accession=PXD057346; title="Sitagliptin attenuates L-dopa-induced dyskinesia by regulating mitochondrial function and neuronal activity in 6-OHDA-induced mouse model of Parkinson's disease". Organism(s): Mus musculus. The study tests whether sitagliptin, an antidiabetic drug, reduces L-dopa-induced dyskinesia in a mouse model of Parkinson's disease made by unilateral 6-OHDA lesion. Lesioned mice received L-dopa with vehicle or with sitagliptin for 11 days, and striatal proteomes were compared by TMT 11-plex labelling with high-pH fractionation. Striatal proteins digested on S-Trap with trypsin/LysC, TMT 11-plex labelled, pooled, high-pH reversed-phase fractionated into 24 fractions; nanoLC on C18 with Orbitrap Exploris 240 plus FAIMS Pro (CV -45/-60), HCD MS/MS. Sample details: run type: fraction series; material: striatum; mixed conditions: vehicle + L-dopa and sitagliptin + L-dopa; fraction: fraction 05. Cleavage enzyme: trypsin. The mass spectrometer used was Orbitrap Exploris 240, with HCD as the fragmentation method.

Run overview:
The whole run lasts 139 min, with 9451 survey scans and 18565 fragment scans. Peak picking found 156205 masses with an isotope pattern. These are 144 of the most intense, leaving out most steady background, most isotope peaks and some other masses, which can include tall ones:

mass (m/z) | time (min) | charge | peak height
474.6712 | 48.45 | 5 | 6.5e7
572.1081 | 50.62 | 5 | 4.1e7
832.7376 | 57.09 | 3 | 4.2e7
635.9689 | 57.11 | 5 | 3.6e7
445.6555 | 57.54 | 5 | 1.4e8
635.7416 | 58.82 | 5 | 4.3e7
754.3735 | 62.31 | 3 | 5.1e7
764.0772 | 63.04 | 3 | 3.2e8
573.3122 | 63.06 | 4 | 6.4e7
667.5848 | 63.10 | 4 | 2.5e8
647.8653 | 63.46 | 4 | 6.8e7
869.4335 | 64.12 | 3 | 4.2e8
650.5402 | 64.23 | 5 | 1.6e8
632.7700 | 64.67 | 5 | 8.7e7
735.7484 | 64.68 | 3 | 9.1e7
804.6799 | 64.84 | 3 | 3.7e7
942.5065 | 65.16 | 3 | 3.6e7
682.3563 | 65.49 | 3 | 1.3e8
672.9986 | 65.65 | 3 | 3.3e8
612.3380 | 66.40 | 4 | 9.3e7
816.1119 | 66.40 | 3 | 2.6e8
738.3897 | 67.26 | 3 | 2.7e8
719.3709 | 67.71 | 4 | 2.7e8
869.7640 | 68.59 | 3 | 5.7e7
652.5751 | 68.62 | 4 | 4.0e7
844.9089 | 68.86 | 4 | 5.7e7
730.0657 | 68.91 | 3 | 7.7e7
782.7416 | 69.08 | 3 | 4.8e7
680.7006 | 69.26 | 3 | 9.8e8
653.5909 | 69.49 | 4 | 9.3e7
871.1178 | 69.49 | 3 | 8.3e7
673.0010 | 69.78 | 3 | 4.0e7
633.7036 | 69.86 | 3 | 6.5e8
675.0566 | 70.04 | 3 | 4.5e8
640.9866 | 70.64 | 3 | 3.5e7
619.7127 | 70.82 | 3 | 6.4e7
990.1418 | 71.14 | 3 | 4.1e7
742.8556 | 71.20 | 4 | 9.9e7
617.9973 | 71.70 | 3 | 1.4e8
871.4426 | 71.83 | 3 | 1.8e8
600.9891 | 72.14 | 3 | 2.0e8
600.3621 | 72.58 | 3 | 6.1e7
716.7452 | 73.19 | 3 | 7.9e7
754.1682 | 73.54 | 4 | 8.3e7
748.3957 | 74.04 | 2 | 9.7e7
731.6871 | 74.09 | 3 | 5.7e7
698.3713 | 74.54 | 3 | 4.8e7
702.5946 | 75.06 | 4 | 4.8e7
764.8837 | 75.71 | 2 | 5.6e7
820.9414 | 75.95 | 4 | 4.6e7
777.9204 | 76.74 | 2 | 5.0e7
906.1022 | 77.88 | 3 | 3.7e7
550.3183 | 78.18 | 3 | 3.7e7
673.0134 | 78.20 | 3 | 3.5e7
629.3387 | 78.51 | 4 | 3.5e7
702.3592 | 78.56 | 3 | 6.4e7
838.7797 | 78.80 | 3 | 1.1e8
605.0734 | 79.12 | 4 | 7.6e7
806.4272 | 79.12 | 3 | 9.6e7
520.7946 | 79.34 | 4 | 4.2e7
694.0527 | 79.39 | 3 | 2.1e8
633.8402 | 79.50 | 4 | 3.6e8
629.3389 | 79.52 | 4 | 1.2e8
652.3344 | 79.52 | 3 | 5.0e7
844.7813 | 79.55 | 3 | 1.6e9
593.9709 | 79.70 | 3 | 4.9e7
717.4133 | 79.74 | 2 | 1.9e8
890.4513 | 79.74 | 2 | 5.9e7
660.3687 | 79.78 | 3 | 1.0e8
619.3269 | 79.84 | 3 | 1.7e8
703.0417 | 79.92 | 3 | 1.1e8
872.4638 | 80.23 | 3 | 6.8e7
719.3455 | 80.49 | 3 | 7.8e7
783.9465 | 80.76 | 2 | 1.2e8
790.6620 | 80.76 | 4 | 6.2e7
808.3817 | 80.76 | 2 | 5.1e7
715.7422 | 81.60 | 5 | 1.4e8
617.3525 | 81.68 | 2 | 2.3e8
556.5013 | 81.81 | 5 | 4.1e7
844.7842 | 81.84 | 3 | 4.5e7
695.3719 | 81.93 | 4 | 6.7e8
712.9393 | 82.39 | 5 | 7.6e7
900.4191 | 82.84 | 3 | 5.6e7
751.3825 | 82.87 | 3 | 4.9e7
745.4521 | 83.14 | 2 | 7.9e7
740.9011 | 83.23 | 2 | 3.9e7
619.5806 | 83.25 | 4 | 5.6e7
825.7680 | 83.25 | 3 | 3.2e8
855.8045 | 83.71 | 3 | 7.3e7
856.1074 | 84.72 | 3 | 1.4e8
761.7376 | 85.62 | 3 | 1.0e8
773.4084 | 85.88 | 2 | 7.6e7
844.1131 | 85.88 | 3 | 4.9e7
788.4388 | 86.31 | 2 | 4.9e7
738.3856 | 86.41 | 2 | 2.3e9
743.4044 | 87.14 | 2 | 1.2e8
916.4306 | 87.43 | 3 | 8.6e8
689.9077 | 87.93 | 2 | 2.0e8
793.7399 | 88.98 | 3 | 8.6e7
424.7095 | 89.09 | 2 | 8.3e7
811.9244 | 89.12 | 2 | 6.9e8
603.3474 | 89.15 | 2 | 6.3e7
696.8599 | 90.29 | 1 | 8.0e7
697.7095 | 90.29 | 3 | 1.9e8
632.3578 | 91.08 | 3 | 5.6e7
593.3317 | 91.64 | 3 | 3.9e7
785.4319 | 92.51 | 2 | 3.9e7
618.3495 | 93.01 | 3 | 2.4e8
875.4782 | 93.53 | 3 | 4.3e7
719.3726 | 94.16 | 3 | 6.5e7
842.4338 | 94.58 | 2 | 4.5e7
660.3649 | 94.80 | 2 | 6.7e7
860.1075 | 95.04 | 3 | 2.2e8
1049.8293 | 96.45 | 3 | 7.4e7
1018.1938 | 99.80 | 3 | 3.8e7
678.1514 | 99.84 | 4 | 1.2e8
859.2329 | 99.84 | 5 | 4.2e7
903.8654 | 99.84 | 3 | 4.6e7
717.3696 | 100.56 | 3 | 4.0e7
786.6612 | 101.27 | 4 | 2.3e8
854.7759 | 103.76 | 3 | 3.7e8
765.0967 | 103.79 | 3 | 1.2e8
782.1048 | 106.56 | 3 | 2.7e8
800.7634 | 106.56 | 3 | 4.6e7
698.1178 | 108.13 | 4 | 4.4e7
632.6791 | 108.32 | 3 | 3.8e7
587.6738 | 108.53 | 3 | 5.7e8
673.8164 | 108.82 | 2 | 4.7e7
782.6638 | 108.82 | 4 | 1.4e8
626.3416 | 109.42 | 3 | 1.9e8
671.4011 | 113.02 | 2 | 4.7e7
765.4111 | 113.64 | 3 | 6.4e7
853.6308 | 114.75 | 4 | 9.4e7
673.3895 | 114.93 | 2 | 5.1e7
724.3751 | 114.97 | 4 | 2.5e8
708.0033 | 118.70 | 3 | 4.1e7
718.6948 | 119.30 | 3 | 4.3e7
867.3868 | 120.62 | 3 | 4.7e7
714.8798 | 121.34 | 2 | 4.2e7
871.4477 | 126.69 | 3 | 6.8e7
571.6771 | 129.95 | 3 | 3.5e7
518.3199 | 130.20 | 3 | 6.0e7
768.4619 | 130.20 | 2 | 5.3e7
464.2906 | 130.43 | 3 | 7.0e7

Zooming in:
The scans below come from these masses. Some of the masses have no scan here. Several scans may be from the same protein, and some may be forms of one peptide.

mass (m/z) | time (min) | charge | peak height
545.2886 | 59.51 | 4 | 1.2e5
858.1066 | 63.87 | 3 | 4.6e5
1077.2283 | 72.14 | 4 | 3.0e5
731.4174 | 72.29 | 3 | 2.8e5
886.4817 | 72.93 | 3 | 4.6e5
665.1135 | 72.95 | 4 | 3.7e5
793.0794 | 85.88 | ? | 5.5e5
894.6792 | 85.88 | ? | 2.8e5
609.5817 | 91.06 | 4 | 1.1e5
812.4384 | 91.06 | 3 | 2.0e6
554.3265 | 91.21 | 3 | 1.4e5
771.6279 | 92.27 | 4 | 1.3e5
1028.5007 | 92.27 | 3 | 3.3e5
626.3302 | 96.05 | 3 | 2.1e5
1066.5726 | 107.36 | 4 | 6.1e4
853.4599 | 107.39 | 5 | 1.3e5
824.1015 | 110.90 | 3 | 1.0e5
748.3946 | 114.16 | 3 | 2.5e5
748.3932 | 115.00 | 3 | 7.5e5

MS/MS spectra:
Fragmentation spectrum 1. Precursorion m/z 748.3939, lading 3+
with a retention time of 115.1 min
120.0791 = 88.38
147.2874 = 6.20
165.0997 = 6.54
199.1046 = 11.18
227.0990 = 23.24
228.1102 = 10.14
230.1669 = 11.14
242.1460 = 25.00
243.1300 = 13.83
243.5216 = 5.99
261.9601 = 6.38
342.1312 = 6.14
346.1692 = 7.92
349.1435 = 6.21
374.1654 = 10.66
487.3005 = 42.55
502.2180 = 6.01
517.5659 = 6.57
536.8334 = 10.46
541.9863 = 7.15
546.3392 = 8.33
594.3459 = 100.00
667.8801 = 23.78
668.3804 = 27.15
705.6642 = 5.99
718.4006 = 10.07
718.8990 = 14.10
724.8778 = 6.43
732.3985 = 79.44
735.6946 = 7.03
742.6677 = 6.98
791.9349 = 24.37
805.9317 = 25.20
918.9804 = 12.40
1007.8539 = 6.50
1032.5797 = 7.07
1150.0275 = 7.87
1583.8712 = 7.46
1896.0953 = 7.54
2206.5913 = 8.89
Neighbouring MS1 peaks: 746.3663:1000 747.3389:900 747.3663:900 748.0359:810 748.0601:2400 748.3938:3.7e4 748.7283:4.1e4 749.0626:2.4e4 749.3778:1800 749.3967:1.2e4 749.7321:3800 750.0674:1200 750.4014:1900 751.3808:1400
Candidates, best first:
- (+229.16)-LTGK(+229.16)DVN(+0.98)FEFPEFQL [99%]
From: Small ribosomal subunit protein eS7 (Rps7, P62082)
Fragment matches: 120.08 = imm(F) | 199.10 = int. PE-CO | 227.10 = int. PE | 230.17 = intact tag | 242.15 = y2-H2O | 243.13 = y2-NH3 | 374.17 = int. EFP | 487.30 = b5^2+ | 502.22 = int. PEFQ | 536.83 = b6^2+ | 594.35 = b7^2+ | 667.88 = b8^2+ | 668.38 = b8^2+ iso1 | 732.40 = b9^2+ | 805.93 = b10^2+ | 918.98 = b12^2+

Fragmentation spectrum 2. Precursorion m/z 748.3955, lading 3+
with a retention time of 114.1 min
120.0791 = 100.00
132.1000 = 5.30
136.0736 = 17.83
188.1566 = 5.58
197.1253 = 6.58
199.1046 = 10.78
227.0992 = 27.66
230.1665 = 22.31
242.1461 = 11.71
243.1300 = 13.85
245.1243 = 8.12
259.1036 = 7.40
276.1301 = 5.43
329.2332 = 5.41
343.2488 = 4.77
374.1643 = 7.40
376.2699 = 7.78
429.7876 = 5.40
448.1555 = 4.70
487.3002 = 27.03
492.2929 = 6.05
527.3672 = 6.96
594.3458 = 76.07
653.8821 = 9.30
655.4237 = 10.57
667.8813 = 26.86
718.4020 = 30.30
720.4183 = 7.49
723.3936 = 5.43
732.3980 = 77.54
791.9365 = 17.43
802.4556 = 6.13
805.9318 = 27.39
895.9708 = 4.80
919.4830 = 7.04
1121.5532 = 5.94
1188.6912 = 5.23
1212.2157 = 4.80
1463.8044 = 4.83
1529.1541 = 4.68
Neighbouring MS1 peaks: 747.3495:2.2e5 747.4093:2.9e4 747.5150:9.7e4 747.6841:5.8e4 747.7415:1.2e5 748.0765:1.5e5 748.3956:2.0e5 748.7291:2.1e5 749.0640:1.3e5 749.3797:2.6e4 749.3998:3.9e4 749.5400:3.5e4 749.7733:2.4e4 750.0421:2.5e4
Same precursor as scan 1. Recurring here: that scan's b5^2+, b7^2+, b8^2+, b9^2+ and b10^2+.
Candidates, best first:
- (+229.16)-LTGK(+229.16)DVN(+0.98)FEFPEFQL [98%]
From: Small ribosomal subunit protein eS7 (Rps7, P62082)
Fragment matches: 120.08 = imm(F) | 132.10 = y1 | 199.10 = int. PE-CO | 227.10 = int. PE | 230.17 = intact tag | 242.15 = y2-H2O | 243.13 = y2-NH3 | 245.12 = int. FP | 276.13 = int. FQ | 343.25 = b1 | 374.16 = int. EFP | 429.79 = b4^2+ | 487.30 = b5^2+ | 594.35 = b7^2+ | 667.88 = b8^2+ | 723.39 = b9-H2O^2+ | 732.40 = b9^2+ | 805.93 = b10^2+ | 1463.80 = b9

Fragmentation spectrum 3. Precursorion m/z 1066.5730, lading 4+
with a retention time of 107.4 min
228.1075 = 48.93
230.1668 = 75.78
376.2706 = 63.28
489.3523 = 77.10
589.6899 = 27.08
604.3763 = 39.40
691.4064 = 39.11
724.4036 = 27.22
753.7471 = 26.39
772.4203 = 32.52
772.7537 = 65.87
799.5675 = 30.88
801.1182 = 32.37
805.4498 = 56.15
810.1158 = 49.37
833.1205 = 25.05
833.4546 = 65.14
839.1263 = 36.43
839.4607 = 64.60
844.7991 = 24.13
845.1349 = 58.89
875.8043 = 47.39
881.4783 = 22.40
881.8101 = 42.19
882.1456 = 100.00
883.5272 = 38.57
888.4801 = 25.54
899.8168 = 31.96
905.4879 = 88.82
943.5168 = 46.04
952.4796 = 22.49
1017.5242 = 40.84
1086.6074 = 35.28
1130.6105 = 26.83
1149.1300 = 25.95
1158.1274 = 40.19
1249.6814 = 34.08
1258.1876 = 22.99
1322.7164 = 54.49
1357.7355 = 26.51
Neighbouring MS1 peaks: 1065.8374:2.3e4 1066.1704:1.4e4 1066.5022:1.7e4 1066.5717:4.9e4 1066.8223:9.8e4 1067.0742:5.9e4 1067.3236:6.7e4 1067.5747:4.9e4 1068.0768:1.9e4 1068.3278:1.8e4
Candidates, best first:
- (+229.16)-IVK(+229.16)PNGEK(+229.16)PDEFESGISQALLELEM(+15.99)NSDLK(+229.16) [90%]
From: Small ribosomal subunit protein eS7 (Rps7, P62082)
Fragment matches: 230.17 = intact tag | 376.27 = y1 | 489.35 = y2 | 604.38 = y3 | 691.41 = y4 | 724.40 = b13^3+ | 772.42 = b15^3+ | 772.75 = b15^3+ iso1 | 799.57 = b3 | 805.45 = y5 | 810.12 = b16^3+ | 839.13 = b17^3+ | 839.46 = b17^3+ iso1 | 881.81 = b18^3+ | 882.15 = b18^3+ iso1 | 883.53 = b10^2+ | 888.48 = y6-CH4SO | 905.49 = b19^3+ | 952.48 = y6 | 1017.52 = y7-CH4SO | 1130.61 = y8-CH4SO | 1149.13 = b15-H2O^2+ | 1158.13 = b15^2+ | 1249.68 = b17-NH3^2+ | 1258.19 = b17^2+ | 1357.74 = b19^2+

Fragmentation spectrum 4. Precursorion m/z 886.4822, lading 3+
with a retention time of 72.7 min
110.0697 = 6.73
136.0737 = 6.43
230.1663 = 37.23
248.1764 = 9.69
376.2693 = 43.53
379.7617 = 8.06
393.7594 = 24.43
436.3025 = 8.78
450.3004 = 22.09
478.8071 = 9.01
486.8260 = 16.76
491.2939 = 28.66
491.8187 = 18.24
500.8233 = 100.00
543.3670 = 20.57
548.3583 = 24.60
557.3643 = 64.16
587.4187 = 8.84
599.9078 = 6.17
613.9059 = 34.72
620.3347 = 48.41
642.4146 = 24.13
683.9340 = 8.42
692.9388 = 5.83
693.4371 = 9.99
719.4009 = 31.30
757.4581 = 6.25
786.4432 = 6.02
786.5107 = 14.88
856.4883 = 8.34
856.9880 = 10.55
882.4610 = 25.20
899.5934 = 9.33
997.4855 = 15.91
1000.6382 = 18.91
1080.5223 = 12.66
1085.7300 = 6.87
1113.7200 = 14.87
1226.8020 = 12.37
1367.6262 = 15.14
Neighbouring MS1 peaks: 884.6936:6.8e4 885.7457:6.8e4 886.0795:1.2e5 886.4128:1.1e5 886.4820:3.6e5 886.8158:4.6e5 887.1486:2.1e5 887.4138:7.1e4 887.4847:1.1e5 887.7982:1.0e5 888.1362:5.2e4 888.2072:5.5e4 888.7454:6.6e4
Candidates, best first:
- (+229.16)-K(+229.16)AQLTLLGTEM(+15.99)DYVEDK(+229.16) [99%]
From: Iron-sulfur cluster assembly 1 homolog, mitochondrial (Isca1, Q9D924)
Fragment matches: 136.07 = imm(Y) | 230.17 = intact tag | 376.27 = y1 | 393.76 = b3^2+ | 450.30 = b4^2+ | 491.29 = y2 | 491.82 = b5-H2O^2+ | 500.82 = b5^2+ | 548.36 = b6-H2O^2+ | 557.36 = b6^2+ | 587.42 = b1 | 613.91 = b7^2+ | 620.33 = y3 | 642.41 = b8^2+ | 683.93 = b9-H2O^2+ | 692.94 = b9^2+ | 719.40 = y4 | 757.46 = b10^2+ | 786.51 = b3 | 882.46 = y5 | 899.59 = b4 | 997.49 = y6 | 1000.64 = b5 | 1080.52 = y7-CH4SO | 1085.73 = a6 | 1113.72 = b6 | 1226.80 = b7 | 1367.63 = y10-CH4SO

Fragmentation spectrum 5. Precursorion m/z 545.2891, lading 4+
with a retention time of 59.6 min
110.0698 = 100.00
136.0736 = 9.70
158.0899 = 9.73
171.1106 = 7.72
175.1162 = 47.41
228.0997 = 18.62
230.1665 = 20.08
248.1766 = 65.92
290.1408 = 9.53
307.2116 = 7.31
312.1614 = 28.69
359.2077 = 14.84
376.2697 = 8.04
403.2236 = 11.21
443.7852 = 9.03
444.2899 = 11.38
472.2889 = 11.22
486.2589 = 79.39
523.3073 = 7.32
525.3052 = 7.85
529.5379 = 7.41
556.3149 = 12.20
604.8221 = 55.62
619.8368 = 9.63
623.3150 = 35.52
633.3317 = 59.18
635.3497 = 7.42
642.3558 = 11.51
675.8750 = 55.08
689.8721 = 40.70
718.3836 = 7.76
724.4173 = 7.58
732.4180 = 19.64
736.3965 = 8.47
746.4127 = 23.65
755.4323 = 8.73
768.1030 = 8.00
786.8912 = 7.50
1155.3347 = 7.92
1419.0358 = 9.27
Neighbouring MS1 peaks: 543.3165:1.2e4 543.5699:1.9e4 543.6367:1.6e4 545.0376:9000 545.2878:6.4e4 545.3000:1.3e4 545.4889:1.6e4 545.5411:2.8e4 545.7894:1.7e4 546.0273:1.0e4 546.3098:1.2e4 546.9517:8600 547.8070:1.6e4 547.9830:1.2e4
Candidates, best first: not identified

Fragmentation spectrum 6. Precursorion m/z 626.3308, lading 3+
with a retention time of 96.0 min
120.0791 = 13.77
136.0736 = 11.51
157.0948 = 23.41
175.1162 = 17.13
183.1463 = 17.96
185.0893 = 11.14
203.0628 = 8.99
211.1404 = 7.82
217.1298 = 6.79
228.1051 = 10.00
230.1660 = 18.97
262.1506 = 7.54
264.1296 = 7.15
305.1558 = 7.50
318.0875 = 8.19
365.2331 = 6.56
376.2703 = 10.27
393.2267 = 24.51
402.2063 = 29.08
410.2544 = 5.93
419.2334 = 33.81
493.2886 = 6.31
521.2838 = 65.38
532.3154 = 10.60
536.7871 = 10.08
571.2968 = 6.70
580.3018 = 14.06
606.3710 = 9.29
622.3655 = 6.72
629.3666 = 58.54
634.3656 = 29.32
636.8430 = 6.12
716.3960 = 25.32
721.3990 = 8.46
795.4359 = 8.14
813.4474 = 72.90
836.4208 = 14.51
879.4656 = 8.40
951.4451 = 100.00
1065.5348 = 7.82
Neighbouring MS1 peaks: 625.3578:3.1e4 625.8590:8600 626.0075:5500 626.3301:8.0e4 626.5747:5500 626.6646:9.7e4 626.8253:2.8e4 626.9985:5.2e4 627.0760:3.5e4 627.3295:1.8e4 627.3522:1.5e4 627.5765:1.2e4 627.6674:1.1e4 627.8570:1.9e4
Candidates, best first:
- (+229.16)-YQLSDDLPSPLPFR [99%]
From: AP-4 complex subunit mu-1 (Ap4m1, Q9JKC7)
Fragment matches: 120.08 = imm(F) | 136.07 = imm(Y) | 157.09 = int. PS-CO | 175.12 = y1 | 183.15 = int. LP-CO | 185.09 = int. PS | 203.06 = int. SD | 211.14 = int. LP | 230.17 = intact tag | 305.16 = y2-NH3 | 318.09 = int. SDD | 365.23 = a1 | 393.23 = b1 | 402.21 = y3-NH3 | 419.23 = y3 | 493.29 = a2 | 521.28 = b2 | 532.32 = y4 | 606.37 = a3 | 629.37 = y5 | 634.37 = b3 | 716.40 = y6 | 721.40 = b4 | 795.44 = y7-H2O | 813.45 = y7 | 836.42 = b5 | 951.45 = b6

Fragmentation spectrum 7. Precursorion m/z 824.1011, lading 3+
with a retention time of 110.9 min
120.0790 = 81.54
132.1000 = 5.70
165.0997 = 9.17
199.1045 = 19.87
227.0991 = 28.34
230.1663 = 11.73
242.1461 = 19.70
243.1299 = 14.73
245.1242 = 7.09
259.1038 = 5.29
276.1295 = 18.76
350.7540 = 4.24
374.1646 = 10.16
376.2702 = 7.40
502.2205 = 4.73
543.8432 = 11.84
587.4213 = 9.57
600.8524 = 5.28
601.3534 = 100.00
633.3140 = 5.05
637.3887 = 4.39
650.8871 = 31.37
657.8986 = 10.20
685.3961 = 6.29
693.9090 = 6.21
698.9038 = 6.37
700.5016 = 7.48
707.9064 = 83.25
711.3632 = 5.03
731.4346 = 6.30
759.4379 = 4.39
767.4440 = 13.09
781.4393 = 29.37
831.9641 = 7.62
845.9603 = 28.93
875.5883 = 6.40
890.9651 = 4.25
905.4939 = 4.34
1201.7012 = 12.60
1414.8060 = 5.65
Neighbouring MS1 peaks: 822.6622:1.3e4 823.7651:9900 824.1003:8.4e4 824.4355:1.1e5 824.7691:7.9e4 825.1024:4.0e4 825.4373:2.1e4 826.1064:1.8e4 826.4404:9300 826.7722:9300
Relative to scan 2, the neutral mass is about 227.12 Da heavier. Shared peaks include that scan's y1. Moved by the same mass, divided by the ion's charge: scan 2's b7^2+ to 707.91 (b8^2+ here), b8^2+ to 781.44 (b9^2+ here), b9^2+ to 845.96 (b10^2+ here).
Candidates, best first:
- (+229.16)-K(+229.16)LTGK(+100.02)DVNFEFPEFQL [85%]
From: Small ribosomal subunit protein eS7 (Rps7, P62082)
Fragment matches: 120.08 = imm(F) | 132.10 = y1 | 199.10 = int. PE-CO | 227.10 = int. PE | 230.17 = intact tag | 242.15 = y2-H2O | 243.13 = y2-NH3 | 245.12 = int. FP | 276.13 = int. FQ | 350.75 = b2^2+ | 374.16 = int. EFP | 502.22 = int. PEFQ | 543.84 = b5^2+ | 587.42 = b1 | 601.35 = b6^2+ | 633.31 = y5 | 650.89 = b7^2+ | 698.90 = b8-H2O^2+ | 700.50 = b2 | 707.91 = b8^2+ | 781.44 = b9^2+ | 845.96 = b10^2+ | 1201.70 = b6 | 1414.81 = b8

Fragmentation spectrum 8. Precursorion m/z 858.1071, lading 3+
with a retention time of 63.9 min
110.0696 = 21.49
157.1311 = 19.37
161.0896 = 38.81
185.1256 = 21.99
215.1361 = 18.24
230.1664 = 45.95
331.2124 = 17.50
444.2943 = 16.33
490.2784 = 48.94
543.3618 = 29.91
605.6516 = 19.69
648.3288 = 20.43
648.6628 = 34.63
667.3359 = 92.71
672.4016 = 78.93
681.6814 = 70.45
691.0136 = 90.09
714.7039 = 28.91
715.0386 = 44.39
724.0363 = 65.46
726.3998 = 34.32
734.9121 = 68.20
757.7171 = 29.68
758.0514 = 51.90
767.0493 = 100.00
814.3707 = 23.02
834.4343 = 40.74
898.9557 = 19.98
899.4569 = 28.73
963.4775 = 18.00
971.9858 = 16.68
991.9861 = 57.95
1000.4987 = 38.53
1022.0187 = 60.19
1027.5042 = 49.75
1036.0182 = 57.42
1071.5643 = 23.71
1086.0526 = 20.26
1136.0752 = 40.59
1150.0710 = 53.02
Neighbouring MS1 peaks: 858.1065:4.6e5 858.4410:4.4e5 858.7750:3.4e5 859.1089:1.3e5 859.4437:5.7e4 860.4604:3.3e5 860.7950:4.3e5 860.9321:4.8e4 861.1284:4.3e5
Candidates, best first:
- (+229.16)-TLVEIRANRADSEEEGAVELAA [90%]
From: Cytoplasmic dynein 1 intermediate chain 1 (Dync1i1, O88485)
Fragment matches: 161.09 = y2 | 230.17 = intact tag | 331.21 = b1 | 444.29 = b2 | 543.36 = b3 | 672.40 = b4 | 726.40 = b11-NH3^2+ | 734.91 = b11^2+ | 834.43 = b13-NH3^2+ | 898.96 = b14-NH3^2+ | 899.46 = b14-NH3^2+ iso1 | 963.48 = b15-NH3^2+ | 971.99 = b15^2+ | 991.99 = b16-NH3^2+ | 1000.50 = b16^2+ | 1027.50 = b17-NH3^2+ | 1036.02 = b17^2+ | 1150.07 = b19^2+

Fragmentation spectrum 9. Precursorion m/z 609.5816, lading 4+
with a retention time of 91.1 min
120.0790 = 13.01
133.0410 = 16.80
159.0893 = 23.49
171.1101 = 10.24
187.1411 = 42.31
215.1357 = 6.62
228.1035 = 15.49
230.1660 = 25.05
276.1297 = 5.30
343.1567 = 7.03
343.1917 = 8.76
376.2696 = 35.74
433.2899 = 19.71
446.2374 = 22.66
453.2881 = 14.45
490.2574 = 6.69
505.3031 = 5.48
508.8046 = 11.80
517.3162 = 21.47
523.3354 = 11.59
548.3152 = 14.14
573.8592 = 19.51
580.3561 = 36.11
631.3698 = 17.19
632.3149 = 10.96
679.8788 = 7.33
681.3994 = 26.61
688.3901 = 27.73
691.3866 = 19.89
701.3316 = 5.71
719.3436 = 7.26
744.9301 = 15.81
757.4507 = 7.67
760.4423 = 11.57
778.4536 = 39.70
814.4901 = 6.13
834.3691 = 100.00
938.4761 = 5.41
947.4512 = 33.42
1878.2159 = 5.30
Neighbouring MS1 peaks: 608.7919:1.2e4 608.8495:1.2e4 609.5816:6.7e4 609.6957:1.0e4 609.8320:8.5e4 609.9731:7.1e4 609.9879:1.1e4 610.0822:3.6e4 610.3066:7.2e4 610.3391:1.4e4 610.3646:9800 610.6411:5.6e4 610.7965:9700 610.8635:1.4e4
Candidates, best first:
- (+229.16)-SEWSDLLNDLQK(+229.16)DGK(+229.16) [99%]
From: ATP-dependent 6-phosphofructokinase, muscle type (Pfkm, P47857)
Fragment matches: 159.09 = imm(W) | 230.17 = intact tag | 343.16 = int. LND | 376.27 = y1 | 433.29 = y2 | 446.24 = b2 | 453.29 = y4^2+ | 508.80 = y5-NH3^2+ | 517.32 = y5^2+ | 548.32 = y3 | 573.86 = y6^2+ | 631.37 = y7^2+ | 632.31 = b3 | 679.88 = y8-NH3^2+ | 688.39 = y8^2+ | 701.33 = b4-H2O | 719.34 = b4 | 744.93 = y9^2+ | 834.37 = b5 | 947.45 = b6

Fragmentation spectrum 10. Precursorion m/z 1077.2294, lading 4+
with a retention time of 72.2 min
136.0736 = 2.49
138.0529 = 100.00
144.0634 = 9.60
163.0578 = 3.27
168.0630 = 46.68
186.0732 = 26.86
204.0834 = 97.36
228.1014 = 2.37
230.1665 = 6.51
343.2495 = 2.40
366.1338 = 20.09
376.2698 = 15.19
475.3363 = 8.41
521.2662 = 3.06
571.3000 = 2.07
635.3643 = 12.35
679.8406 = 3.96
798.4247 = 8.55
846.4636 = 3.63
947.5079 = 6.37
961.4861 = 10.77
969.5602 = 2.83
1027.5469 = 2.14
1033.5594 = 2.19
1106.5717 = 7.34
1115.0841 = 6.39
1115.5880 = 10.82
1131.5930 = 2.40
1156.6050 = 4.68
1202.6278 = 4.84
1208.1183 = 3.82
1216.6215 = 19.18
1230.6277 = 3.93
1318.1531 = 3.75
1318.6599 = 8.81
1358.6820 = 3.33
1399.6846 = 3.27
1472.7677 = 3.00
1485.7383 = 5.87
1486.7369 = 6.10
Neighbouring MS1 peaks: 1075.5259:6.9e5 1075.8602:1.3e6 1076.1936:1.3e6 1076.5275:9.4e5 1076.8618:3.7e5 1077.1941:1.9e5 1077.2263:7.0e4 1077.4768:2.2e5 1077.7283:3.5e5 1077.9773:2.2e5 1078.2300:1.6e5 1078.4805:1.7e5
Candidates, best first:
- (+229.16)-ISNVTPADAGIYYC(+57.02)VK(+229.16) plus an N-glycan near 2077 Da; its composition is open [90%]
From: Tyrosine-protein phosphatase non-receptor type substrate 1 (Sirpa, P97797)
Fragment matches: 136.07 = imm(Y) | 138.05 = HexNAc fragment | 144.06 = HexNAc fragment | 168.06 = HexNAc-2H2O | 186.07 = HexNAc-H2O | 204.08 = HexNAc | 230.17 = intact tag | 343.25 = b1 | 366.13 = HexHexNAc | 376.27 = y1 | 475.34 = y2 | 635.36 = y3 | 798.42 = y4 | 961.49 = y5 | 1027.55 = b8 | 1115.08 = Y0^2+ | 1115.59 = Y0^2+ iso1 | 1131.59 = y7 | 1202.63 = y8 | 1216.62 = Y1^2+ | 1485.74 = y11 | 1486.74 = y11 iso1

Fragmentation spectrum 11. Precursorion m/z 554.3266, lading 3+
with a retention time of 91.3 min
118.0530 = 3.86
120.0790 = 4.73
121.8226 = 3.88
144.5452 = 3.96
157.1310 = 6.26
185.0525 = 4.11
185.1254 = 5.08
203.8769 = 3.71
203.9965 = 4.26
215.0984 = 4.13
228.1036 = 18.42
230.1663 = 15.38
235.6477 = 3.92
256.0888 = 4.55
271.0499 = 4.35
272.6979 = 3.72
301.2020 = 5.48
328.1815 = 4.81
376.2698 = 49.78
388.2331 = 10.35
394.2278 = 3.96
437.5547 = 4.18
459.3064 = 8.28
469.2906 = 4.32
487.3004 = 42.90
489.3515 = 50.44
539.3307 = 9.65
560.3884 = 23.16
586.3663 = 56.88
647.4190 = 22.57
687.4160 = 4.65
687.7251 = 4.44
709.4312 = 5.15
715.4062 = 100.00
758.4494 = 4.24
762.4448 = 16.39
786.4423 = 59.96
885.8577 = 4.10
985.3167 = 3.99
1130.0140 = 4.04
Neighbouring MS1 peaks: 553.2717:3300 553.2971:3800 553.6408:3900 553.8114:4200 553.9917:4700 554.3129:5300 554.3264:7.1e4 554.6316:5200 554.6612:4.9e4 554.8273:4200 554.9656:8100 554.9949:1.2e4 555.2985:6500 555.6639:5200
Candidates, best first:
- (+229.16)-ASVVEALDSALK(+229.16) [99%]
From: Sorbin and SH3 domain-containing protein 2 (Sorbs2, Q3UTJ2)
Fragment matches: 157.13 = int. AL-CO | 185.13 = int. AL | 230.17 = intact tag | 301.20 = b1 | 328.18 = int. VVE | 376.27 = y1 | 388.23 = b2 | 459.31 = a3 | 469.29 = b3-H2O | 487.30 = b3 | 489.35 = y2 | 560.39 = y3 | 586.37 = b4 | 647.42 = y4 | 687.42 = a5 | 715.41 = b5 | 758.45 = a6 | 762.44 = y5 | 786.44 = b6

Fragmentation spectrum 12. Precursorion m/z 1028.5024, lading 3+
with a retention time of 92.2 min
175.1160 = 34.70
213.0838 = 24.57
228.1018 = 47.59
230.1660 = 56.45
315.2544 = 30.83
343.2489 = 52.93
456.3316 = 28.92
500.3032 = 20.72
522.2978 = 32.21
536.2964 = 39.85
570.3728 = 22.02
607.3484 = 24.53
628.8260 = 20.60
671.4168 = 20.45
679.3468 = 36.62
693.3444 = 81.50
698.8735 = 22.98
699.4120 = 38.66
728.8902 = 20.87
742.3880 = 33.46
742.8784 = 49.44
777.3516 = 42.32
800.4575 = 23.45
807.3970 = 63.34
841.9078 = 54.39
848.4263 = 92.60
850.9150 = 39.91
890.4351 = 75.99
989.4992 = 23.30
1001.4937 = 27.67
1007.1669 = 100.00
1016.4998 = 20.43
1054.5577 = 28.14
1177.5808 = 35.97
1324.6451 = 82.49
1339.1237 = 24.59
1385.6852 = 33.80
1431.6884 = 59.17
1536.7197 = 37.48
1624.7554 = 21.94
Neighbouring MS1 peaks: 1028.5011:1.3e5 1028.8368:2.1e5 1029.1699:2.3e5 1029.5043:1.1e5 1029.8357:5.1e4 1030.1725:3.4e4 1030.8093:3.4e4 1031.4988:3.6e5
Candidates, best first:
- (+229.16)-LLNETRDM(+15.99)LESPDFSTVLNTC(+57.02)LNR [90%]
From: Peroxisomal biogenesis factor 3 (Pex3, Q9QXY9)
Fragment matches: 175.12 = y1 | 230.17 = intact tag | 315.25 = a1 | 343.25 = b1 | 456.33 = b2 | 536.30 = b7^2+ | 570.37 = b3 | 671.42 = a4 | 699.41 = b4 | 777.35 = y6 | 800.46 = b5 | 890.44 = y7 | 989.50 = y8 | 1007.17 = precursor-CH4SO^3+ | 1054.56 = b7-NH3 | 1177.58 = y10 | 1324.65 = y11 | 1536.72 = y13

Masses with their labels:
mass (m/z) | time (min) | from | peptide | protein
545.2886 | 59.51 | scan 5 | unknown | -
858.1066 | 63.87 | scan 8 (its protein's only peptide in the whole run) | (+229.16)-TLVEIRANRADSEEEGAVELAA | Dync1i1 (rests on one peptide)
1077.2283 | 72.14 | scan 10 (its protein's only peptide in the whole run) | (+229.16)-ISNVTPADAGIYYC(+57.02)VK(+229.16) carrying about 2077 Da of N-glycan of unsettled composition | Sirpa (rests on one peptide)
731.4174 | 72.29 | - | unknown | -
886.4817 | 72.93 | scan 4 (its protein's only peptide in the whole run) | (+229.16)-K(+229.16)AQLTLLGTEM(+15.99)DYVEDK(+229.16) | Isca1 (rests on one peptide)
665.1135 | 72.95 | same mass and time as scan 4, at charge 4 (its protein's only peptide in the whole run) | (+229.16)-K(+229.16)AQLTLLGTEM(+15.99)DYVEDK(+229.16) | Isca1 (rests on one peptide)
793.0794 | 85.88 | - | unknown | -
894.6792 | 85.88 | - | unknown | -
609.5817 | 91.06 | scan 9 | (+229.16)-SEWSDLLNDLQK(+229.16)DGK(+229.16) | Pfkm
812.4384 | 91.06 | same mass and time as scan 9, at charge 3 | (+229.16)-SEWSDLLNDLQK(+229.16)DGK(+229.16) | Pfkm
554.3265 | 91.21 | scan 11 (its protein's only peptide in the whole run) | (+229.16)-ASVVEALDSALK(+229.16) | Sorbs2 (rests on one peptide)
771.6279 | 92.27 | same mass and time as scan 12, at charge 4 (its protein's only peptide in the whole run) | (+229.16)-LLNETRDM(+15.99)LESPDFSTVLNTC(+57.02)LNR | Pex3 (rests on one peptide)
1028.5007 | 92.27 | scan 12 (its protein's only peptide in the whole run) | (+229.16)-LLNETRDM(+15.99)LESPDFSTVLNTC(+57.02)LNR | Pex3 (rests on one peptide)
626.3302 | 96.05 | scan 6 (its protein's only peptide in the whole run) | (+229.16)-YQLSDDLPSPLPFR | Ap4m1 (rests on one peptide)
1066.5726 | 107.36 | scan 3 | (+229.16)-IVK(+229.16)PNGEK(+229.16)PDEFESGISQALLELEM(+15.99)NSDLK(+229.16) | Rps7
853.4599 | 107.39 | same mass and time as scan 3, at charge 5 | (+229.16)-IVK(+229.16)PNGEK(+229.16)PDEFESGISQALLELEM(+15.99)NSDLK(+229.16) | Rps7
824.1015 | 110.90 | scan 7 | (+229.16)-K(+229.16)LTGK(+100.02)DVNFEFPEFQL | Rps7
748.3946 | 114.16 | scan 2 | (+229.16)-LTGK(+229.16)DVN(+0.98)FEFPEFQL | Rps7
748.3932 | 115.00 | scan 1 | (+229.16)-LTGK(+229.16)DVN(+0.98)FEFPEFQL | Rps7

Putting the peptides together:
- Scans 1, 2, 3 and 7: 3 peptides of Small ribosomal subunit protein eS7 (Rps7, P62082). These scans cover residues 8-37 and 179-194 of its 194 residues.